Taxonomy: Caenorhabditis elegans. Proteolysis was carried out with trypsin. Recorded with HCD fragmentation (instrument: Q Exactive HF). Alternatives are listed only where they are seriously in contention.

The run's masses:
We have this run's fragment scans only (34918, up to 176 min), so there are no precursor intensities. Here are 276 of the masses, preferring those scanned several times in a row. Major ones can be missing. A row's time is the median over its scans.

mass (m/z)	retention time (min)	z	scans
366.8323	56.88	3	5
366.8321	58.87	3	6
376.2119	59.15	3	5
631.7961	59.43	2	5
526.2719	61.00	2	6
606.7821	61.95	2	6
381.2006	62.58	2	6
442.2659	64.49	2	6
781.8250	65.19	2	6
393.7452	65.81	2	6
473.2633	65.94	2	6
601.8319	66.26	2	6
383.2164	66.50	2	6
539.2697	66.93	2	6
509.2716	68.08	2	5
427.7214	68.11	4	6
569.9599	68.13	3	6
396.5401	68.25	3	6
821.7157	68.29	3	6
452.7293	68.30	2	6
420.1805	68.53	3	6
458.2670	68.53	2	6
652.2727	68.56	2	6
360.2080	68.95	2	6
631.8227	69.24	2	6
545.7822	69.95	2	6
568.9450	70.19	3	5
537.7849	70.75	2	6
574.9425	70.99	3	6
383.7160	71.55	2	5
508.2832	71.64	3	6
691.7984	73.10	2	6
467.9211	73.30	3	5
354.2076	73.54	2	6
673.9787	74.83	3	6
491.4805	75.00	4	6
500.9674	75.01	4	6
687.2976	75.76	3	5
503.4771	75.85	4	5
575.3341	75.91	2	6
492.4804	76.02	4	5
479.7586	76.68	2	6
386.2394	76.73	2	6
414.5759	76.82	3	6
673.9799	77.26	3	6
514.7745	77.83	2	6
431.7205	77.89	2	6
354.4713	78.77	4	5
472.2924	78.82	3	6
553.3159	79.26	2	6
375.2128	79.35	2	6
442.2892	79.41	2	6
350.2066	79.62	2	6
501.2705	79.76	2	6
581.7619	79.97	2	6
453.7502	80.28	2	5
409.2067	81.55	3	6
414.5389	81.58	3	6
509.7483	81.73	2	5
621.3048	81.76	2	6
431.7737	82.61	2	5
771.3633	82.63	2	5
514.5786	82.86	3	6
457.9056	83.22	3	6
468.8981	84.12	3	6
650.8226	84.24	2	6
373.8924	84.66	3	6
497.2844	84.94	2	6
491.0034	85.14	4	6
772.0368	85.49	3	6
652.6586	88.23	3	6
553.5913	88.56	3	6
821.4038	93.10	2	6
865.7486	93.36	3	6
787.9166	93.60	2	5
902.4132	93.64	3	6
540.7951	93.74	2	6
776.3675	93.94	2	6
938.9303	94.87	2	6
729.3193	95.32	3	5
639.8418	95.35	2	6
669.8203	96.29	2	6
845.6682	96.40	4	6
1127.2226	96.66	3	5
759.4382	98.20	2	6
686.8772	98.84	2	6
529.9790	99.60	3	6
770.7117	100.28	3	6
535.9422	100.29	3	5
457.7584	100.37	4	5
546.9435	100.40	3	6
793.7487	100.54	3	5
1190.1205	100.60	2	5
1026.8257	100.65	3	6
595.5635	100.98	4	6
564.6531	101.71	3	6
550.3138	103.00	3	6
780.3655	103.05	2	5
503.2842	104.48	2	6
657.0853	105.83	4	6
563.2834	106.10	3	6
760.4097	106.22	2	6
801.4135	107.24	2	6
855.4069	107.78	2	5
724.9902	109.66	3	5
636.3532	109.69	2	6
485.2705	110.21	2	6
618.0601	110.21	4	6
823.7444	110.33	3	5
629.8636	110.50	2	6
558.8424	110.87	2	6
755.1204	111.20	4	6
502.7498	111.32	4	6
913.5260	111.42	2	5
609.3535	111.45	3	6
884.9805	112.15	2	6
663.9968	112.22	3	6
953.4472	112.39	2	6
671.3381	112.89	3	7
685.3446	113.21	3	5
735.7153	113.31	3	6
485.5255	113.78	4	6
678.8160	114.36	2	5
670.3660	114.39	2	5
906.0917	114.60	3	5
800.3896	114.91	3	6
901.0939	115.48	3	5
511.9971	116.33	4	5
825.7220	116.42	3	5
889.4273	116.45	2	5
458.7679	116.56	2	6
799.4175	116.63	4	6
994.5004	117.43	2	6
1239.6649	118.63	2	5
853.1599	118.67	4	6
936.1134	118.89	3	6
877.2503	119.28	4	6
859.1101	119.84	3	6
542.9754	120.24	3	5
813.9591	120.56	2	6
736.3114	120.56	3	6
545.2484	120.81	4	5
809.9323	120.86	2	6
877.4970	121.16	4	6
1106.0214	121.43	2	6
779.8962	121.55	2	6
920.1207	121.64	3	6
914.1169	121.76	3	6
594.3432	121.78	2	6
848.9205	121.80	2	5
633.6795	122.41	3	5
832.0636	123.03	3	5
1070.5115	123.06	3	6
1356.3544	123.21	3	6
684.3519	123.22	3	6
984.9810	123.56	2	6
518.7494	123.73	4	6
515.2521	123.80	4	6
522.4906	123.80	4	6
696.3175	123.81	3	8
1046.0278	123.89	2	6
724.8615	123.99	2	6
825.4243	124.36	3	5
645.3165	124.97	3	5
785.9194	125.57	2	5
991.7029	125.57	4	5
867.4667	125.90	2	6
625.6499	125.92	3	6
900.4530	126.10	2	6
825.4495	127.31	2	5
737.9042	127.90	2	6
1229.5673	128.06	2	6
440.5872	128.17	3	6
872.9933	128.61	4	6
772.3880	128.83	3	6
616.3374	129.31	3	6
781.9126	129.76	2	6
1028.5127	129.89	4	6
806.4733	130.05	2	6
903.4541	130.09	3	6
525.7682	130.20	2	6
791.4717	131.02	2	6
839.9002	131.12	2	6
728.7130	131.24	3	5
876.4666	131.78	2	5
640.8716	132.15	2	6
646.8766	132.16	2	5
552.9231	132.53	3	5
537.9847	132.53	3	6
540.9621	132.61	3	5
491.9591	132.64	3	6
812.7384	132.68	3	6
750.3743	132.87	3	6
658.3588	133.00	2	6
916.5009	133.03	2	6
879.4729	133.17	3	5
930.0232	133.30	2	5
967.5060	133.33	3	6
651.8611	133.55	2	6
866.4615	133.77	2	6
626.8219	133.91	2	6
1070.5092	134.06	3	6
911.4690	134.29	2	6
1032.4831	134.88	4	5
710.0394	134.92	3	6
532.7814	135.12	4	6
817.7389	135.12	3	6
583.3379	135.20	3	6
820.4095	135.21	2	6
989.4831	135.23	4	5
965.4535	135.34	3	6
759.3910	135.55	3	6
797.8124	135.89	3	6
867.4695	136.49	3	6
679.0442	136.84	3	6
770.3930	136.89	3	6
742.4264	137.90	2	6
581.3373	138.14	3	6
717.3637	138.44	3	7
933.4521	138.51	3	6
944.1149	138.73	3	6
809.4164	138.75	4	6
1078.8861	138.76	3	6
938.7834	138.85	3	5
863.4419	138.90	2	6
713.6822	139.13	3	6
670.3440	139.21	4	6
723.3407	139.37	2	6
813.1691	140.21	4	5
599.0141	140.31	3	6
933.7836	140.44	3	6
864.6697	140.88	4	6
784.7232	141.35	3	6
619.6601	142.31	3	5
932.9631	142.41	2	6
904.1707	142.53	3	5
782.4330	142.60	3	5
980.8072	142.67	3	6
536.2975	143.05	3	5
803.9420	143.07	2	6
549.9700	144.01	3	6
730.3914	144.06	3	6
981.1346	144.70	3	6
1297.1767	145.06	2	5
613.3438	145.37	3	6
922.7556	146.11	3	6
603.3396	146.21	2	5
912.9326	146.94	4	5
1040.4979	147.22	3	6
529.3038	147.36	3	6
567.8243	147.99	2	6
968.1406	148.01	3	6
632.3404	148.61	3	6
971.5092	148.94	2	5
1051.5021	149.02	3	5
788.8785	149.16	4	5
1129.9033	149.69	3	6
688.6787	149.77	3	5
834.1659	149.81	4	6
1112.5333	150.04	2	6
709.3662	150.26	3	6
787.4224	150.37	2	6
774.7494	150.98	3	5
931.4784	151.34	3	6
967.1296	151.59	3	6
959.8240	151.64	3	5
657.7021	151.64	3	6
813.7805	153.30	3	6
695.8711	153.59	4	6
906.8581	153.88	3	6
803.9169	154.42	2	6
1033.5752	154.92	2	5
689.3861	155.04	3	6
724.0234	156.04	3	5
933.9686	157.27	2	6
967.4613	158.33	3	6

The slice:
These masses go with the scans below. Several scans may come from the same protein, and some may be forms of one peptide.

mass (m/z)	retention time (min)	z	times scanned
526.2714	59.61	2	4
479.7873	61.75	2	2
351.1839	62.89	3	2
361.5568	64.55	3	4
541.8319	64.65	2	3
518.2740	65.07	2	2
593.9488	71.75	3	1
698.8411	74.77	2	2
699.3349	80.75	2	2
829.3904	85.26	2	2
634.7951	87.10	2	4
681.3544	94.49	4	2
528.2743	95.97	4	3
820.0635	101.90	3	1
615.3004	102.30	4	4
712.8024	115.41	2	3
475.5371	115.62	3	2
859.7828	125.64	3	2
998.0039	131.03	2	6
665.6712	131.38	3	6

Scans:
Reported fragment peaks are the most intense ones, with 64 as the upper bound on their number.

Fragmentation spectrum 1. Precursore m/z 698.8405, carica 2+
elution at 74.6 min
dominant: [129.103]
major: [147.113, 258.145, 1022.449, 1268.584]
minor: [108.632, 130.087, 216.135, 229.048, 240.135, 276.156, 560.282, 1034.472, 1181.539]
Proposed peptide: KSFGNDEMLVEK
Reliability: 99%
Alternative assignments: none in contention
From: Methylcrotonoyl-CoA carboxylase subunit alpha, mitochondrial (mccc-1, O45430)
What each peak is: y1 = 147.113, y2 = 276.156, y9 = 1034.472, y10 = 1181.539, y11 = 1268.584, b2 = 216.135, b9 = 1022.449, y1-H2O = 129.103, y1-NH3 = 130.087, y2-H2O = 258.145

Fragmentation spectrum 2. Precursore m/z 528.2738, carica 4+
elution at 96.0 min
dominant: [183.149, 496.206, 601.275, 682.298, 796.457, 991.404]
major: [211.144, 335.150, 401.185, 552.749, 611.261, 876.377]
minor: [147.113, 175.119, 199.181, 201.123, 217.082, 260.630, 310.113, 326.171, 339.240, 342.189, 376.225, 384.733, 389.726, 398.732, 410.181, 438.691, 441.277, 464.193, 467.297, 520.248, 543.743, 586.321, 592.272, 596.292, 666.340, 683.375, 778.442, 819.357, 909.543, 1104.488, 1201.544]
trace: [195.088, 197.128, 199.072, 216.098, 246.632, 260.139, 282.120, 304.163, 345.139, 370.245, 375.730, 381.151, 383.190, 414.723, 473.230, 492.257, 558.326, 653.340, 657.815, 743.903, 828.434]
Proposed peptide: LPLKQSEIPLN[Deamidated]GHAFEC[Carbamidomethyl]R
Reliability: 99%
Alternative assignments: none in contention
From: Methylcrotonoyl-CoA carboxylase subunit alpha, mitochondrial (mccc-1, O45430)
What each peak is: y1 = 175.119, y2 = 335.150, y3 = 464.193, y4 = 611.261, y5 = 682.298, y6 = 819.357, y6^2 = 410.181, y7 = 876.377, y7^2 = 438.691, y8 = 991.404, y8^2 = 496.206, y9 = 1104.488, y9^2 = 552.749, y10 = 1201.544, y10^2 = 601.275, y10^3 = 401.185, y11^2 = 657.815, y15^3 = 596.292, y17^3 = 666.340, b2 = 211.144, b7 = 796.457, b7^2 = 398.732, b8 = 909.543, y9-H2O^2 = 543.743, y10-H2O^2 = 592.272, b7-H2O = 778.442, b7-H2O^2 = 389.726, a2 = 183.149, int. GH = 195.088, int. SE-H2O = 199.072, int. QS = 216.098, int. SE = 217.082, int. N[Deamidated]GH = 310.113, int. PLN[Deamidated] = 326.171, int. PLK = 339.240, int. QSE = 345.139, int. LKQ = 370.245, int. N[Deamidated]GHA = 381.151, int. PLN[Deamidated]G = 383.190, int. PLKQ = 467.297, int. PLN[Deamidated]GH = 520.248, int. PLKQSE = 683.375

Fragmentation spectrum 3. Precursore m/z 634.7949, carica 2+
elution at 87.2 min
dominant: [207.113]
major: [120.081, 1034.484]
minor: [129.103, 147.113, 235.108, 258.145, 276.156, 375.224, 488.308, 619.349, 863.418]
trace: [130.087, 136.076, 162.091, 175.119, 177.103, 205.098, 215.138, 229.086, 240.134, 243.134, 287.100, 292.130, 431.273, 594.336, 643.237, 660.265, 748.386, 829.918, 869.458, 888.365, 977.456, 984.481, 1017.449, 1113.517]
Compared with scan 1, this peptide measures about 128.09 Da lighter. The peaks in common include that scan's y1, y2 and y9.
Proposed peptide: SFGNDEMLVEK
Reliability: 99%
Alternative assignments: none in contention
From: Methylcrotonoyl-CoA carboxylase subunit alpha, mitochondrial (mccc-1, O45430)
What each peak is: y1 = 147.113, y2 = 276.156, y3 = 375.224, y4 = 488.308, y5 = 619.349, y6 = 748.386, y7 = 863.418, y8 = 977.456, y9 = 1034.484, b2 = 235.108, b3 = 292.130, y1-H2O = 129.103, y1-NH3 = 130.087, y2-H2O = 258.145, y9-NH3 = 1017.449, a2 = 207.113, int. FG-CO = 177.103, int. FG = 205.098, int. GND = 287.100, Imm-F = 120.081

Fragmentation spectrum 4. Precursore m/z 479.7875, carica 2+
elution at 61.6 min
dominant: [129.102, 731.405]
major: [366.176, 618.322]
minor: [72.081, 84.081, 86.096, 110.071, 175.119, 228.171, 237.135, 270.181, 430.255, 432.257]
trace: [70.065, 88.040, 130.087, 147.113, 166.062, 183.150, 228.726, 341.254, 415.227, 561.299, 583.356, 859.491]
Proposed peptide: VKLGESAVR
Reliability: 99%
Alternative assignments: none in contention
From: Methylcrotonoyl-CoA carboxylase subunit alpha, mitochondrial (mccc-1, O45430)
What each peak is: y1 = 175.119, y4 = 432.257, y5 = 561.299, y6 = 618.322, y7 = 731.405, y8^2 = 430.255, b2 = 228.171, b3 = 341.254, y4-NH3 = 415.227, Imm-V = 72.081, Imm-K-NH3 = 84.081, Imm-L/I = 86.096

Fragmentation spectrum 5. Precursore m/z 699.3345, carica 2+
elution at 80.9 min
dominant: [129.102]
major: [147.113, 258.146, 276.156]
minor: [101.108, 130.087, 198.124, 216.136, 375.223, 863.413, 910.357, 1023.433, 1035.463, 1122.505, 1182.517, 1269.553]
Compared with scan 1, this peptide measures about 0.99 Da heavier. The peaks in common include that scan's b2, y1 and y2. Moved by the same mass: that scan's b9 to 1023.433, y9 to 1035.463, y10 to 1182.517, y11 to 1269.553.
Proposed peptide: KSFGN[Deamidated]DEMLVEK
Reliability: 98%
Alternative assignments: none in contention
From: Methylcrotonoyl-CoA carboxylase subunit alpha, mitochondrial (mccc-1, O45430)
What each peak is: y1 = 147.113, y2 = 276.156, y3 = 375.223, y7 = 863.413, y9 = 1035.463, y10 = 1182.517, y11 = 1269.553, b2 = 216.136, b8 = 910.357, b9 = 1023.433, b10 = 1122.505, y1-H2O = 129.102, y1-NH3 = 130.087, y2-H2O = 258.146, b2-H2O = 198.124, a1 = 101.108

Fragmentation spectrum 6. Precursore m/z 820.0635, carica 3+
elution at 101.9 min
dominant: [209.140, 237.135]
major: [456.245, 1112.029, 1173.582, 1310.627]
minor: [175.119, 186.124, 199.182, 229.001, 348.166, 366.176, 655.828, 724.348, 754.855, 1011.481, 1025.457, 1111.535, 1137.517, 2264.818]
Proposed peptide: HVEVQVFGDHHGNYVHLWER
Reliability: 90%
Alternative assignments: none in contention
From: Methylcrotonoyl-CoA carboxylase subunit alpha, mitochondrial (mccc-1, O45430)
What each peak is: y1 = 175.119, y9 = 1173.582, y10 = 1310.627, y10^2 = 655.828, y11^2 = 724.348, y18^2 = 1111.535, b2 = 237.135, b3 = 366.176, b9 = 1011.481, b3-H2O = 348.166, a2 = 209.140, int. VEVQ = 456.245

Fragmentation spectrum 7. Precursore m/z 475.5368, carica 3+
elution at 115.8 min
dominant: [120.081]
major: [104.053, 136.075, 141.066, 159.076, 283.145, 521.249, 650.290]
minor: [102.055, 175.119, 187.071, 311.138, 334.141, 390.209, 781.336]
Proposed peptide: GEFYFMEMNTR
Reliability: 99%
Alternative assignments: none in contention
From: Methylcrotonoyl-CoA carboxylase subunit alpha, mitochondrial (mccc-1, O45430)
What each peak is: y1 = 175.119, y3 = 390.209, y4 = 521.249, y5 = 650.290, y6 = 781.336, b2 = 187.071, b3 = 334.141, a2 = 159.076, int. FY-CO = 283.145, int. FY = 311.138, Imm-E = 102.055, Imm-M = 104.053, Imm-F = 120.081, Imm-Y = 136.075

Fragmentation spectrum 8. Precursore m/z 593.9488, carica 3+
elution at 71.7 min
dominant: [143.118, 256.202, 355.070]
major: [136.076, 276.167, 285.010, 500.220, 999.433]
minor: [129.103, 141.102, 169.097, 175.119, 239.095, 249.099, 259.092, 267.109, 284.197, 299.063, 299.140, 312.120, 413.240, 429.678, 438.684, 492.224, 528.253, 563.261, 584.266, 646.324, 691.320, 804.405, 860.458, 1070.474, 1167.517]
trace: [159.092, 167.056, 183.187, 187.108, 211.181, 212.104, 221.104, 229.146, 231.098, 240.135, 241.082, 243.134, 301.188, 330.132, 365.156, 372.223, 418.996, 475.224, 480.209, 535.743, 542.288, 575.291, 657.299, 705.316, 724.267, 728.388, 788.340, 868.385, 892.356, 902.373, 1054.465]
Proposed peptide: [Carbamidomethyl]-IIEEAPAPNMEHDTR
Reliability: 70%
Alternative assignments: none in contention
From: Methylcrotonoyl-CoA carboxylase subunit alpha, mitochondrial (mccc-1, O45430), if the peptide is right
What each peak is: y1 = 175.119, y2 = 276.167, y4 = 528.253, y5 = 657.299, y6 = 788.340, y7 = 902.373, y8 = 999.433, y8^2 = 500.220, y9 = 1070.474, y9^2 = 535.743, y10 = 1167.517, y10^2 = 584.266, b2 = 284.197, b3 = 413.240, b4 = 542.288, b8-H2O = 860.458, a1 = 143.118, a2 = 256.202, int. AP-CO = 141.102, int. AP = 169.097, int. PN = 212.104, int. EE-CO = 231.098, int. APA = 240.135, int. EE-H2O = 241.082, int. IE = 243.134, int. EH-H2O = 249.099, int. EE = 259.092, int. EH = 267.109, int. EEA-H2O = 312.120, int. EEA = 330.132

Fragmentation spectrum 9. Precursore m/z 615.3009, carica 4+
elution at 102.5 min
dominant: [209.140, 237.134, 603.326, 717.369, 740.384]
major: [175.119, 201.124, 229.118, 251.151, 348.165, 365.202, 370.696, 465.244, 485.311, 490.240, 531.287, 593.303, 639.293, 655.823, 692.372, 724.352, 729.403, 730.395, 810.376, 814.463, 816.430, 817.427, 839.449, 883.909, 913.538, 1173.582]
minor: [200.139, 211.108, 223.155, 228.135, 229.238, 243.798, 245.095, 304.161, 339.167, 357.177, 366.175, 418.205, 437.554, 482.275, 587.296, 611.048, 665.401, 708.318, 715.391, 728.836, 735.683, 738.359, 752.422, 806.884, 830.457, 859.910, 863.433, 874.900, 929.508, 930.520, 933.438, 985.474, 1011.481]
Same neutral mass as scan 6, in a different charge state. Shared peaks include scan 6's b2, b3, b9, y1, y9, y10^2 and y11^2.
Proposed peptide: HVEVQVFGDHHGNYVHLWER
Reliability: 99%
Alternative assignments: none in contention
From: Methylcrotonoyl-CoA carboxylase subunit alpha, mitochondrial (mccc-1, O45430)
What each peak is: y1 = 175.119, y2 = 304.161, y3 = 490.240, y4 = 603.326, y5 = 740.384, y5^2 = 370.696, y9 = 1173.582, y9^2 = 587.296, y10^2 = 655.823, y10^3 = 437.554, y11^2 = 724.352, y14^2 = 883.909, y15^2 = 933.438, b2 = 237.134, b3 = 366.175, b4 = 465.244, b5 = 593.303, b6 = 692.372, b7 = 839.449, b9 = 1011.481, b13^2 = 728.836, b14^2 = 810.376, b15^2 = 859.910, y7-NH3 = 985.474, y14-H2O^2 = 874.900, b3-H2O = 348.165, a2 = 209.140, p-NH3^4 = 611.048, int. VQ-CO = 200.139, int. VE-CO = 201.124, int. VE-H2O = 211.108, int. HL-CO = 223.155, int. VQ = 228.135, int. VE = 229.118, int. HL = 251.151, int. EVQ-H2O = 339.167, int. EVQ = 357.177

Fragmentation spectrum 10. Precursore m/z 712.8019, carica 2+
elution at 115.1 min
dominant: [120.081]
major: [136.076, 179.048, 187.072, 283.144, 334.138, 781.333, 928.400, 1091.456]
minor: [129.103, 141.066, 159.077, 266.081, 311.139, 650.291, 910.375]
Same neutral mass as scan 7, in a different charge state. Shared peaks include scan 7's b2, b3, y5 and y6.
Proposed peptide: GEFYFMEMNTR
Reliability: 99%
Alternative assignments: none in contention
From: Methylcrotonoyl-CoA carboxylase subunit alpha, mitochondrial (mccc-1, O45430)
What each peak is: y5 = 650.291, y6 = 781.333, y7 = 928.400, y8 = 1091.456, b2 = 187.072, b3 = 334.138, a2 = 159.077, int. FY-CO = 283.144, int. FY = 311.139, Imm-F = 120.081, Imm-Y = 136.076

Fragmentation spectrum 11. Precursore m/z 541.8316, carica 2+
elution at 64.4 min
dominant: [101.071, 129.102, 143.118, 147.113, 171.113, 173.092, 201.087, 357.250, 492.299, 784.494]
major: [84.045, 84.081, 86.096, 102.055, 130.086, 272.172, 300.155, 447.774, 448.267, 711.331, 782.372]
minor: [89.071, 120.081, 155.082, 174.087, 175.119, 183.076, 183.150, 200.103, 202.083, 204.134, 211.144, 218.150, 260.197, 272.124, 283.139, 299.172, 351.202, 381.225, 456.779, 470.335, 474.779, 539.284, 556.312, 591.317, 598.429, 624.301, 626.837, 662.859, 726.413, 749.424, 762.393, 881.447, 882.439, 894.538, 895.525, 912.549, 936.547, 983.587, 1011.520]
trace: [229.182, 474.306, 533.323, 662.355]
Proposed peptide: VAQGEKLPLK
Reliability: 99%
Alternative assignments: none in contention
From: Methylcrotonoyl-CoA carboxylase subunit alpha, mitochondrial (mccc-1, O45430)
What each peak is: y1 = 147.113, y2 = 260.197, y3 = 357.250, y4 = 470.335, y5 = 598.429, y7 = 784.494, y8 = 912.549, y8^2 = 456.779, y9 = 983.587, y9^2 = 492.299, b2 = 171.113, b3 = 299.172, b7 = 726.413, b9 = 936.547, y1-H2O = 129.102, y1-NH3 = 130.086, y8-H2O = 894.538, y8-NH3 = 895.525, y8-H2O^2 = 447.774, y8-NH3^2 = 448.267, a2 = 143.118, p-NH3^2 = 533.323, int. LP-CO = 183.150, int. AQ = 200.103, int. LP = 211.144, Imm-E-H2O = 84.045, Imm-K-NH3 = 84.081, Imm-L/I = 86.096, Imm-Q = 101.071, Imm-E = 102.055

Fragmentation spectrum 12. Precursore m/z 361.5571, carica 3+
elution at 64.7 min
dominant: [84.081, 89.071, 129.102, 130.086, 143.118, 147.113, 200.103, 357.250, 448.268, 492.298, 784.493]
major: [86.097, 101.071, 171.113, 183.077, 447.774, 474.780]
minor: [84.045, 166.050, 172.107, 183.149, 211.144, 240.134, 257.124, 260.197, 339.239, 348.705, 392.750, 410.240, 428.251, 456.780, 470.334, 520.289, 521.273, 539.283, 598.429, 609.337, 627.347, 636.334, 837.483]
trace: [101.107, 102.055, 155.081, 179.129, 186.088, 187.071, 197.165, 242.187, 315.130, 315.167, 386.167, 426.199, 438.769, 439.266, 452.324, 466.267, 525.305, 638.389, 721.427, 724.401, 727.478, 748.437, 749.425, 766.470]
Same neutral mass as scan 11, in a different charge state and at about the same time. The peaks in common include that scan's y1, y2, y3, y4, y5, y7, y8^2 and y9^2.
Proposed peptide: VAQGEKLPLK
Reliability: 99%
Alternative assignments: none in contention
From: Methylcrotonoyl-CoA carboxylase subunit alpha, mitochondrial (mccc-1, O45430)
What each peak is: y1 = 147.113, y2 = 260.197, y3 = 357.250, y3^2 = 179.129, y4 = 470.334, y5 = 598.429, y6 = 727.478, y7 = 784.493, y7^2 = 392.750, y8^2 = 456.780, y9^2 = 492.298, b2 = 171.113, y1-H2O = 129.102, y1-NH3 = 130.086, y2-H2O = 242.187, y3-H2O = 339.239, y4-H2O = 452.324, y8-H2O^2 = 447.774, y8-NH3^2 = 448.268, a2 = 143.118, int. AQ-CO = 172.107, int. LP-CO = 183.149, int. QG = 186.088, int. GE = 187.071, int. AQ = 200.103, int. LP = 211.144, int. AQG = 257.124, int. QGE = 315.130, int. GEK = 315.167, int. AQGE = 386.167, int. GEKL = 428.251, Imm-E-H2O = 84.045, Imm-K-NH3 = 84.081, Imm-L/I = 86.097, Imm-Q = 101.071, Imm-K = 101.107, Imm-E = 102.055

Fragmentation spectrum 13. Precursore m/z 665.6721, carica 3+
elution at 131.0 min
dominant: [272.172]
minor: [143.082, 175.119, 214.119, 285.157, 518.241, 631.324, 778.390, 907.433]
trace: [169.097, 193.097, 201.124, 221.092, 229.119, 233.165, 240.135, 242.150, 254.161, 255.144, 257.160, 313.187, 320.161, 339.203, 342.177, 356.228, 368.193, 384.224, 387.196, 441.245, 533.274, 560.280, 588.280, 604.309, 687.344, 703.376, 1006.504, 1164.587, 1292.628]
Proposed peptide: AAAAVGYVGAGTVEFIMDPR
Reliability: 99%
Alternative assignments: none in contention
From: Methylcrotonoyl-CoA carboxylase subunit alpha, mitochondrial (mccc-1, O45430)
What each peak is: y1 = 175.119, y2 = 272.172, y3 = 387.196, y4 = 518.241, y5 = 631.324, y6 = 778.390, y7 = 907.433, y8 = 1006.504, y12 = 1292.628, b2 = 143.082, b3 = 214.119, b4 = 285.157, b5 = 384.224, b6 = 441.245, b7 = 604.309, b8 = 703.376, y2-H2O = 254.161, y2-NH3 = 255.144, y13-H2O^2 = 687.344, a4 = 257.160, a5 = 356.228, int. GY-CO = 193.097, int. TV = 201.124, int. GY = 221.092, int. VE = 229.119, int. AAV = 242.150, int. AAAV = 313.187, int. VGY = 320.161

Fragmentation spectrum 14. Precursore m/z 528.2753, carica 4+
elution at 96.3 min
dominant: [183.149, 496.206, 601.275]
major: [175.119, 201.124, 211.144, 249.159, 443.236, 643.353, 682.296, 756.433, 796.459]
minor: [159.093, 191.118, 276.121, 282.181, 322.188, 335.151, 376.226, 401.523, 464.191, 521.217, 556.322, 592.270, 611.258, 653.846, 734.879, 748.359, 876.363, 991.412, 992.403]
The same precursor as scan 2 and at about the same time. Shared peaks include that scan's y1, y2, y3, y4, y5, y8, y8^2 and y10^2.
Proposed peptide: LPLKQSEIPLN[Deamidated]GHAFEC[Carbamidomethyl]R
Reliability: 90%
Alternative assignments: none in contention
From: Methylcrotonoyl-CoA carboxylase subunit alpha, mitochondrial (mccc-1, O45430)
What each peak is: y1 = 175.119, y2 = 335.151, y3 = 464.191, y4 = 611.258, y5 = 682.296, y8 = 991.412, y8^2 = 496.206, y10^2 = 601.275, b2 = 211.144, b7 = 796.459, y10-H2O^2 = 592.270, b5-NH3^2 = 282.181, a2 = 183.149

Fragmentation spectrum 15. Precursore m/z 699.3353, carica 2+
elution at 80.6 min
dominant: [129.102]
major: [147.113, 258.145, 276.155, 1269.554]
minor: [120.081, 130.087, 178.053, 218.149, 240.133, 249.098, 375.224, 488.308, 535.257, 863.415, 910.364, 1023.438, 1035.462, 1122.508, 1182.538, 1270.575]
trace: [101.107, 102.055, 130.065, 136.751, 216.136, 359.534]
Same precursor as scan 5 and at about the same time. Recurring here: that scan's b10, y1, y2, y3, y7, y9, y10 and y11.
Proposed peptide: KSFGN[Deamidated]DEMLVEK
Reliability: 98%
Alternative assignments: none in contention
From: Methylcrotonoyl-CoA carboxylase subunit alpha, mitochondrial (mccc-1, O45430)
What each peak is: y1 = 147.113, y2 = 276.155, y3 = 375.224, y4 = 488.308, y7 = 863.415, y9 = 1035.462, y10 = 1182.538, y11 = 1269.554, b2 = 216.136, b5 = 535.257, b8 = 910.364, b9 = 1023.438, b10 = 1122.508, y1-H2O = 129.102, y1-NH3 = 130.087, y2-H2O = 258.145, a1 = 101.107, Imm-E = 102.055, Imm-F = 120.081

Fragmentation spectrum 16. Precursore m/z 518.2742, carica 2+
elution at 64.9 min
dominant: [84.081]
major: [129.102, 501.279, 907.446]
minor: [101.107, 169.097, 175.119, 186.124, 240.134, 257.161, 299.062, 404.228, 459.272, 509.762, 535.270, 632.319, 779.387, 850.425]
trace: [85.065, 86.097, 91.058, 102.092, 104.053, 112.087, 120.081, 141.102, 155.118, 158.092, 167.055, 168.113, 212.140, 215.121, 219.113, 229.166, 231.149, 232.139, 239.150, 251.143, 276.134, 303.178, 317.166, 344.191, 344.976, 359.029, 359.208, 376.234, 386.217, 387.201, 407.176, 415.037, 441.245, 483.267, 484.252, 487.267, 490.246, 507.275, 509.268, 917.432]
Proposed peptide: KGAFMPTAGR
Reliability: 99%
Alternative assignments: none in contention
From: Methylcrotonoyl-CoA carboxylase subunit alpha, mitochondrial (mccc-1, O45430)
What each peak is: y1 = 175.119, y2 = 232.139, y3 = 303.178, y5 = 501.279, y5^2 = 251.143, y7 = 779.387, y8 = 850.425, y9 = 907.446, b2 = 186.124, b3 = 257.161, b4 = 404.228, b5 = 535.270, b6 = 632.319, y1-NH3 = 158.092, y5-H2O = 483.267, y5-NH3 = 484.252, b2-H2O = 168.113, b2-NH3 = 169.097, b3-H2O = 239.150, b3-NH3 = 240.134, b4-H2O = 386.217, b4-NH3 = 387.201, a1 = 101.107, a3 = 229.166, a4 = 376.234, a5 = 507.275, p-H2O^2 = 509.268, p-NH3^2 = 509.762, int. AF = 219.113, int. GAF = 276.134, int. GAFM = 407.176, Imm-K-NH3 = 84.081, Imm-M = 104.053, Imm-R-NH3 = 112.087, Imm-F = 120.081

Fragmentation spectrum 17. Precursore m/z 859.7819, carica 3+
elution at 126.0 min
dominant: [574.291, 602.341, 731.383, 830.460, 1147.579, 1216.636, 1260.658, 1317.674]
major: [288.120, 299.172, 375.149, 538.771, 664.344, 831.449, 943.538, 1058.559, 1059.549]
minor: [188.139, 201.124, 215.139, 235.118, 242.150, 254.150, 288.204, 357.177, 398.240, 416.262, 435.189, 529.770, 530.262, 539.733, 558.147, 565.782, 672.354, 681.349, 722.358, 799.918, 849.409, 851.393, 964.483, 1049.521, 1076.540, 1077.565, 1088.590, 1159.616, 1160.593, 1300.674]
Proposed peptide: [Carbamidomethyl]-LQVEHPVSEAITGTDLVEWQLR
Reliability: 65%
Alternative assignments: none in contention
From: Methylcrotonoyl-CoA carboxylase subunit alpha, mitochondrial (mccc-1, O45430), if the peptide is right
What each peak is: y2 = 288.204, y3 = 416.262, y4 = 602.341, y5 = 731.383, y6 = 830.460, y7 = 943.538, y8 = 1058.559, y9 = 1159.616, y10 = 1216.636, y11 = 1317.674, b2 = 299.172, b3 = 398.240, b5 = 664.344, b9 = 1076.540, b9^2 = 538.771, b10 = 1147.579, b10^2 = 574.291, b11 = 1260.658, b12^2 = 681.349, y11-NH3 = 1300.674, b9-H2O^2 = 529.770, b9-NH3^2 = 530.262, b10-NH3^2 = 565.782, b12-H2O^2 = 672.354, int. IT = 215.139, int. HP = 235.118, int. QL = 242.150, int. SEA = 288.120, int. QVE = 357.177, int. TGTD = 375.149

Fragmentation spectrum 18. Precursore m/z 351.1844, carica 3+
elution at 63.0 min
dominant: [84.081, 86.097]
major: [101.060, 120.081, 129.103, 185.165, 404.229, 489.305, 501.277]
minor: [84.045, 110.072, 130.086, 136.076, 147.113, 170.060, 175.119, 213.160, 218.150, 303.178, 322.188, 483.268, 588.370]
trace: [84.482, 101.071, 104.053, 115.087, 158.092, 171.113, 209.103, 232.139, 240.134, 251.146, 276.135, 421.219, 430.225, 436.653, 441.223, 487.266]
Relative to scan 16, the neutral mass is about 16.00 Da heavier. Shared peaks include that scan's b4, y1, y2, y3, y5 and y5^2.
Proposed peptide: KGAFM[Oxidation]PTAGR
Reliability: 99%
Alternative assignments: none in contention
From: Methylcrotonoyl-CoA carboxylase subunit alpha, mitochondrial (mccc-1, O45430)
What each peak is: y1 = 175.119, y2 = 232.139, y3 = 303.178, y5 = 501.277, y5^2 = 251.146, b4 = 404.229, b5^2 = 276.135, y1-NH3 = 158.092, y5-H2O = 483.268, b3-NH3 = 240.134, b3-H2O^2 = 120.081, b5-CH4SO = 487.266, Imm-K-NH3 = 84.081, Imm-M = 104.053

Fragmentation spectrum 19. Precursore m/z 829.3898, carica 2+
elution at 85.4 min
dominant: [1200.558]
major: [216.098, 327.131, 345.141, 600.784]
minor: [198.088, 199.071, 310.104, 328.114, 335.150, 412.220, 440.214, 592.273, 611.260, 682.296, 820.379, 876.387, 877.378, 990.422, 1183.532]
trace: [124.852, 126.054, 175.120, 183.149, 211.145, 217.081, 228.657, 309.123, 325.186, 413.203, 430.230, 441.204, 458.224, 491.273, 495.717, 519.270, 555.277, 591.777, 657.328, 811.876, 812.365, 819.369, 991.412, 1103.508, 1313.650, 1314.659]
Compared with scan 2, this peptide measures about 452.30 Da lighter. Shared peaks include that scan's y1, y2, y4, y5, y6 and y7.
Proposed peptide: QSEIPLNGHAFEC[Carbamidomethyl]R
Reliability: 99%
Alternative assignments: none in contention
From: Methylcrotonoyl-CoA carboxylase subunit alpha, mitochondrial (mccc-1, O45430)
What each peak is: y1 = 175.120, y2 = 335.150, y4 = 611.260, y5 = 682.296, y6 = 819.369, y7 = 876.387, y8 = 990.422, y8^2 = 495.717, y9 = 1103.508, y10 = 1200.558, y10^2 = 600.784, y11 = 1313.650, y11^2 = 657.328, b2 = 216.098, b3 = 345.141, b4 = 458.224, b5 = 555.277, y10-NH3 = 1183.532, y10-H2O^2 = 591.777, y10-NH3^2 = 592.273, b2-H2O = 198.088, b2-NH3 = 199.071, b3-H2O = 327.131, b3-NH3 = 328.114, b4-H2O = 440.214, b4-NH3 = 441.204, a4 = 430.230, p-H2O^2 = 820.379, int. IP-CO = 183.149, int. IP = 211.145, int. SE = 217.081, int. PLN = 325.186, int. PLNGH = 519.270, y11 M+1 = 1314.659

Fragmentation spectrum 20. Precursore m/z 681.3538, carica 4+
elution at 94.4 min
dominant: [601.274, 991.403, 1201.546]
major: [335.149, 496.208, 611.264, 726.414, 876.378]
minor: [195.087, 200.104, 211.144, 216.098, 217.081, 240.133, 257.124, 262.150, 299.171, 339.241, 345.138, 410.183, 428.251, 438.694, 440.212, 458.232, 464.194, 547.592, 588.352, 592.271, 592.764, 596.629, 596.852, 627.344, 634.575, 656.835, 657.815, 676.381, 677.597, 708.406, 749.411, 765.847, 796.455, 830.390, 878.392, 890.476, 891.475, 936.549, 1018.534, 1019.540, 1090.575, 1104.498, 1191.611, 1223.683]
Compared with scan 14, this peptide measures about 612.31 Da heavier. The peaks in common include scan 14's y2, y3, y4, y8, y8^2 and y10^2.
Proposed peptide: VAQGEKLPLKQSEIPLN[Deamidated]GHAFEC[Carbamidomethyl]R
Reliability: 99%
Alternative assignments: none in contention
From: Methylcrotonoyl-CoA carboxylase subunit alpha, mitochondrial (mccc-1, O45430)
What each peak is: y2 = 335.149, y3 = 464.194, y4 = 611.264, y6^2 = 410.183, y7 = 876.378, y7^2 = 438.694, y8 = 991.403, y8^2 = 496.208, y9 = 1104.498, y10 = 1201.546, y10^2 = 601.274, y11^2 = 657.815, y13^2 = 765.847, b3 = 299.171, b7 = 726.414, b9 = 936.549, b11^2 = 596.852, y10-H2O^2 = 592.271, y10-NH3^2 = 592.764, b7-H2O = 708.406, b11-NH3^2 = 588.352, int. GH = 195.087, int. AQ = 200.104, int. LP = 211.144, int. QS = 216.098, int. SE = 217.081, int. AQG = 257.124, int. KLP = 339.241, int. QSE = 345.138, int. GEKL = 428.251

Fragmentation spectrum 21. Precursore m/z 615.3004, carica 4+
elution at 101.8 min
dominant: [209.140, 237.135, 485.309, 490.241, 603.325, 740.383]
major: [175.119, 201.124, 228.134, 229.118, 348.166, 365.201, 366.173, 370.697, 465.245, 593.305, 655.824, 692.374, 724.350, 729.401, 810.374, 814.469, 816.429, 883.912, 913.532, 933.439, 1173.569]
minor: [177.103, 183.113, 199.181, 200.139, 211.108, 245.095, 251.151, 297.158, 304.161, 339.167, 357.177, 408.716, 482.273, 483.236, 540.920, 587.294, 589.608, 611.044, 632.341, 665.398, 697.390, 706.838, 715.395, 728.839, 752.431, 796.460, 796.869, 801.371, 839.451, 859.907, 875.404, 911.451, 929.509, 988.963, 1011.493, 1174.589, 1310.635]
Same precursor as scan 9. Shared peaks include scan 9's y5, y5^2, y9, y9^2, y10^2, y11^2, y14^2 and y15^2.
Proposed peptide: HVEVQVFGDHHGNYVHLWER
Reliability: 99%
Alternative assignments: none in contention
From: Methylcrotonoyl-CoA carboxylase subunit alpha, mitochondrial (mccc-1, O45430)
What each peak is: y1 = 175.119, y2 = 304.161, y3 = 490.241, y4 = 603.325, y5 = 740.383, y5^2 = 370.697, y9 = 1173.569, y9^2 = 587.294, y10 = 1310.635, y10^2 = 655.824, y11^2 = 724.350, y11^3 = 483.236, y14^2 = 883.912, y14^3 = 589.608, y15^2 = 933.439, b2 = 237.135, b3 = 366.173, b4 = 465.245, b5 = 593.305, b5^2 = 297.158, b6 = 692.374, b7 = 839.451, b9 = 1011.493, b13^2 = 728.839, b14^2 = 810.374, b15^2 = 859.907, y14-NH3^2 = 875.404, y16-NH3^2 = 988.963, b3-H2O = 348.166, b14-H2O^2 = 801.371, a2 = 209.140, p-NH3^4 = 611.044, int. VE-CO = 201.124, int. VE-H2O = 211.108, int. VQ = 228.134, int. VE = 229.118, int. HL = 251.151, int. EVQ-H2O = 339.167, int. EVQ = 357.177
Probable co-eluting peptide: AKVDLSTVVLSPM[Oxidation]PGAIK, 3+, precursor 614.69. Ions: b2 = 200.139, y5 = 485.309, y6 = 632.341, b7 = 715.395, y7 = 729.401, b8 = 814.469, y8 = 816.429, b9 = 913.532, y9 = 929.509

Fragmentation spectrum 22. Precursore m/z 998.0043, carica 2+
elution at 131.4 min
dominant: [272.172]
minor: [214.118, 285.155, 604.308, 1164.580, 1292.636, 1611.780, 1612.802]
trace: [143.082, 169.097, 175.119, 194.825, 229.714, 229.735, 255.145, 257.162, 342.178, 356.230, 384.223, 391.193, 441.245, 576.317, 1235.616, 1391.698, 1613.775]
Same neutral mass as scan 13, in a different charge state and at about the same time. Shared peaks include scan 13's b3, b4, b5, b6, b7, y1, y2 and y12.
Proposed peptide: AAAAVGYVGAGTVEFIMDPR
Reliability: 99%
Alternative assignments: none in contention
From: Methylcrotonoyl-CoA carboxylase subunit alpha, mitochondrial (mccc-1, O45430)
What each peak is: y1 = 175.119, y2 = 272.172, y10 = 1164.580, y11 = 1235.616, y12 = 1292.636, y13 = 1391.698, y15 = 1611.780, b2 = 143.082, b3 = 214.118, b4 = 285.155, b5 = 384.223, b6 = 441.245, b7 = 604.308, y2-NH3 = 255.145, a4 = 257.162, a5 = 356.230, a7 = 576.317

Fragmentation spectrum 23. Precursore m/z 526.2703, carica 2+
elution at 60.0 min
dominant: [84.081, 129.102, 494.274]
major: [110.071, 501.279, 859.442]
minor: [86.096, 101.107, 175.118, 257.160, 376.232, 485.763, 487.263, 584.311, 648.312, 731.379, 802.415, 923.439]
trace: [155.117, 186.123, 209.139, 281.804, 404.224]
Same neutral mass as scan 18, at another charge, but 3 min earlier. The peaks in common include that scan's b4, y1 and y5.
Proposed peptide: KGAFM[Oxidation]PTAGR
Reliability: 99%
Alternative assignments: none in contention
From: Methylcrotonoyl-CoA carboxylase subunit alpha, mitochondrial (mccc-1, O45430)
What each peak is: y1 = 175.118, y5 = 501.279, y9 = 923.439, b2 = 186.123, b3 = 257.160, b4 = 404.224, b6 = 648.312, y6-CH4SO = 584.311, y7-CH4SO = 731.379, y8-CH4SO = 802.415, y9-CH4SO = 859.442, b5-CH4SO = 487.263, a1 = 101.107, a4 = 376.232, Imm-K-NH3 = 84.081

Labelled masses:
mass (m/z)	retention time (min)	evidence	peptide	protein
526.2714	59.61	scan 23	KGAFM[Oxidation]PTAGR	mccc-1
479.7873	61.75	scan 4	VKLGESAVR	mccc-1
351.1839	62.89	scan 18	KGAFM[Oxidation]PTAGR	mccc-1
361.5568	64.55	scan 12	VAQGEKLPLK	mccc-1
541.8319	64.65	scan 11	VAQGEKLPLK	mccc-1
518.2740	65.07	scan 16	KGAFMPTAGR	mccc-1
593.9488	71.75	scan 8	[Carbamidomethyl]-IIEEAPAPNMEHDTR (uncertain)	mccc-1, if the peptide is right
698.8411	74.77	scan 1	KSFGNDEMLVEK	mccc-1
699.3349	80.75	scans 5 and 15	KSFGN[Deamidated]DEMLVEK	mccc-1
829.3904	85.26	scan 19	QSEIPLNGHAFEC[Carbamidomethyl]R	mccc-1
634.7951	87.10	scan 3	SFGNDEMLVEK	mccc-1
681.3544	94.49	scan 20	VAQGEKLPLKQSEIPLN[Deamidated]GHAFEC[Carbamidomethyl]R	mccc-1
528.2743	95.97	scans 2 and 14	LPLKQSEIPLN[Deamidated]GHAFEC[Carbamidomethyl]R	mccc-1
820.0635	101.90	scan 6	HVEVQVFGDHHGNYVHLWER	mccc-1
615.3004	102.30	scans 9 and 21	HVEVQVFGDHHGNYVHLWER	mccc-1
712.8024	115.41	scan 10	GEFYFMEMNTR	mccc-1
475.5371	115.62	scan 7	GEFYFMEMNTR	mccc-1
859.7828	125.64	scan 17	[Carbamidomethyl]-LQVEHPVSEAITGTDLVEWQLR (uncertain)	mccc-1, if the peptide is right
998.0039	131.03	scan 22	AAAAVGYVGAGTVEFIMDPR	mccc-1
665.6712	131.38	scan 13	AAAAVGYVGAGTVEFIMDPR	mccc-1

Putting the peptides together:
- Scans 1, 2, 3, 4, 5, 6, 7, 9, 10, 11, 12, 13, 14, 15, 16, 18, 19, 20, 21, 22 and 23: 11 peptides of Methylcrotonoyl-CoA carboxylase subunit alpha, mitochondrial (mccc-1, O45430). These scans cover residues 207-218, 225-244, 270-309, 332-355 and 363-372 of its 671 residues. Scans 8 and 17 may belong here too.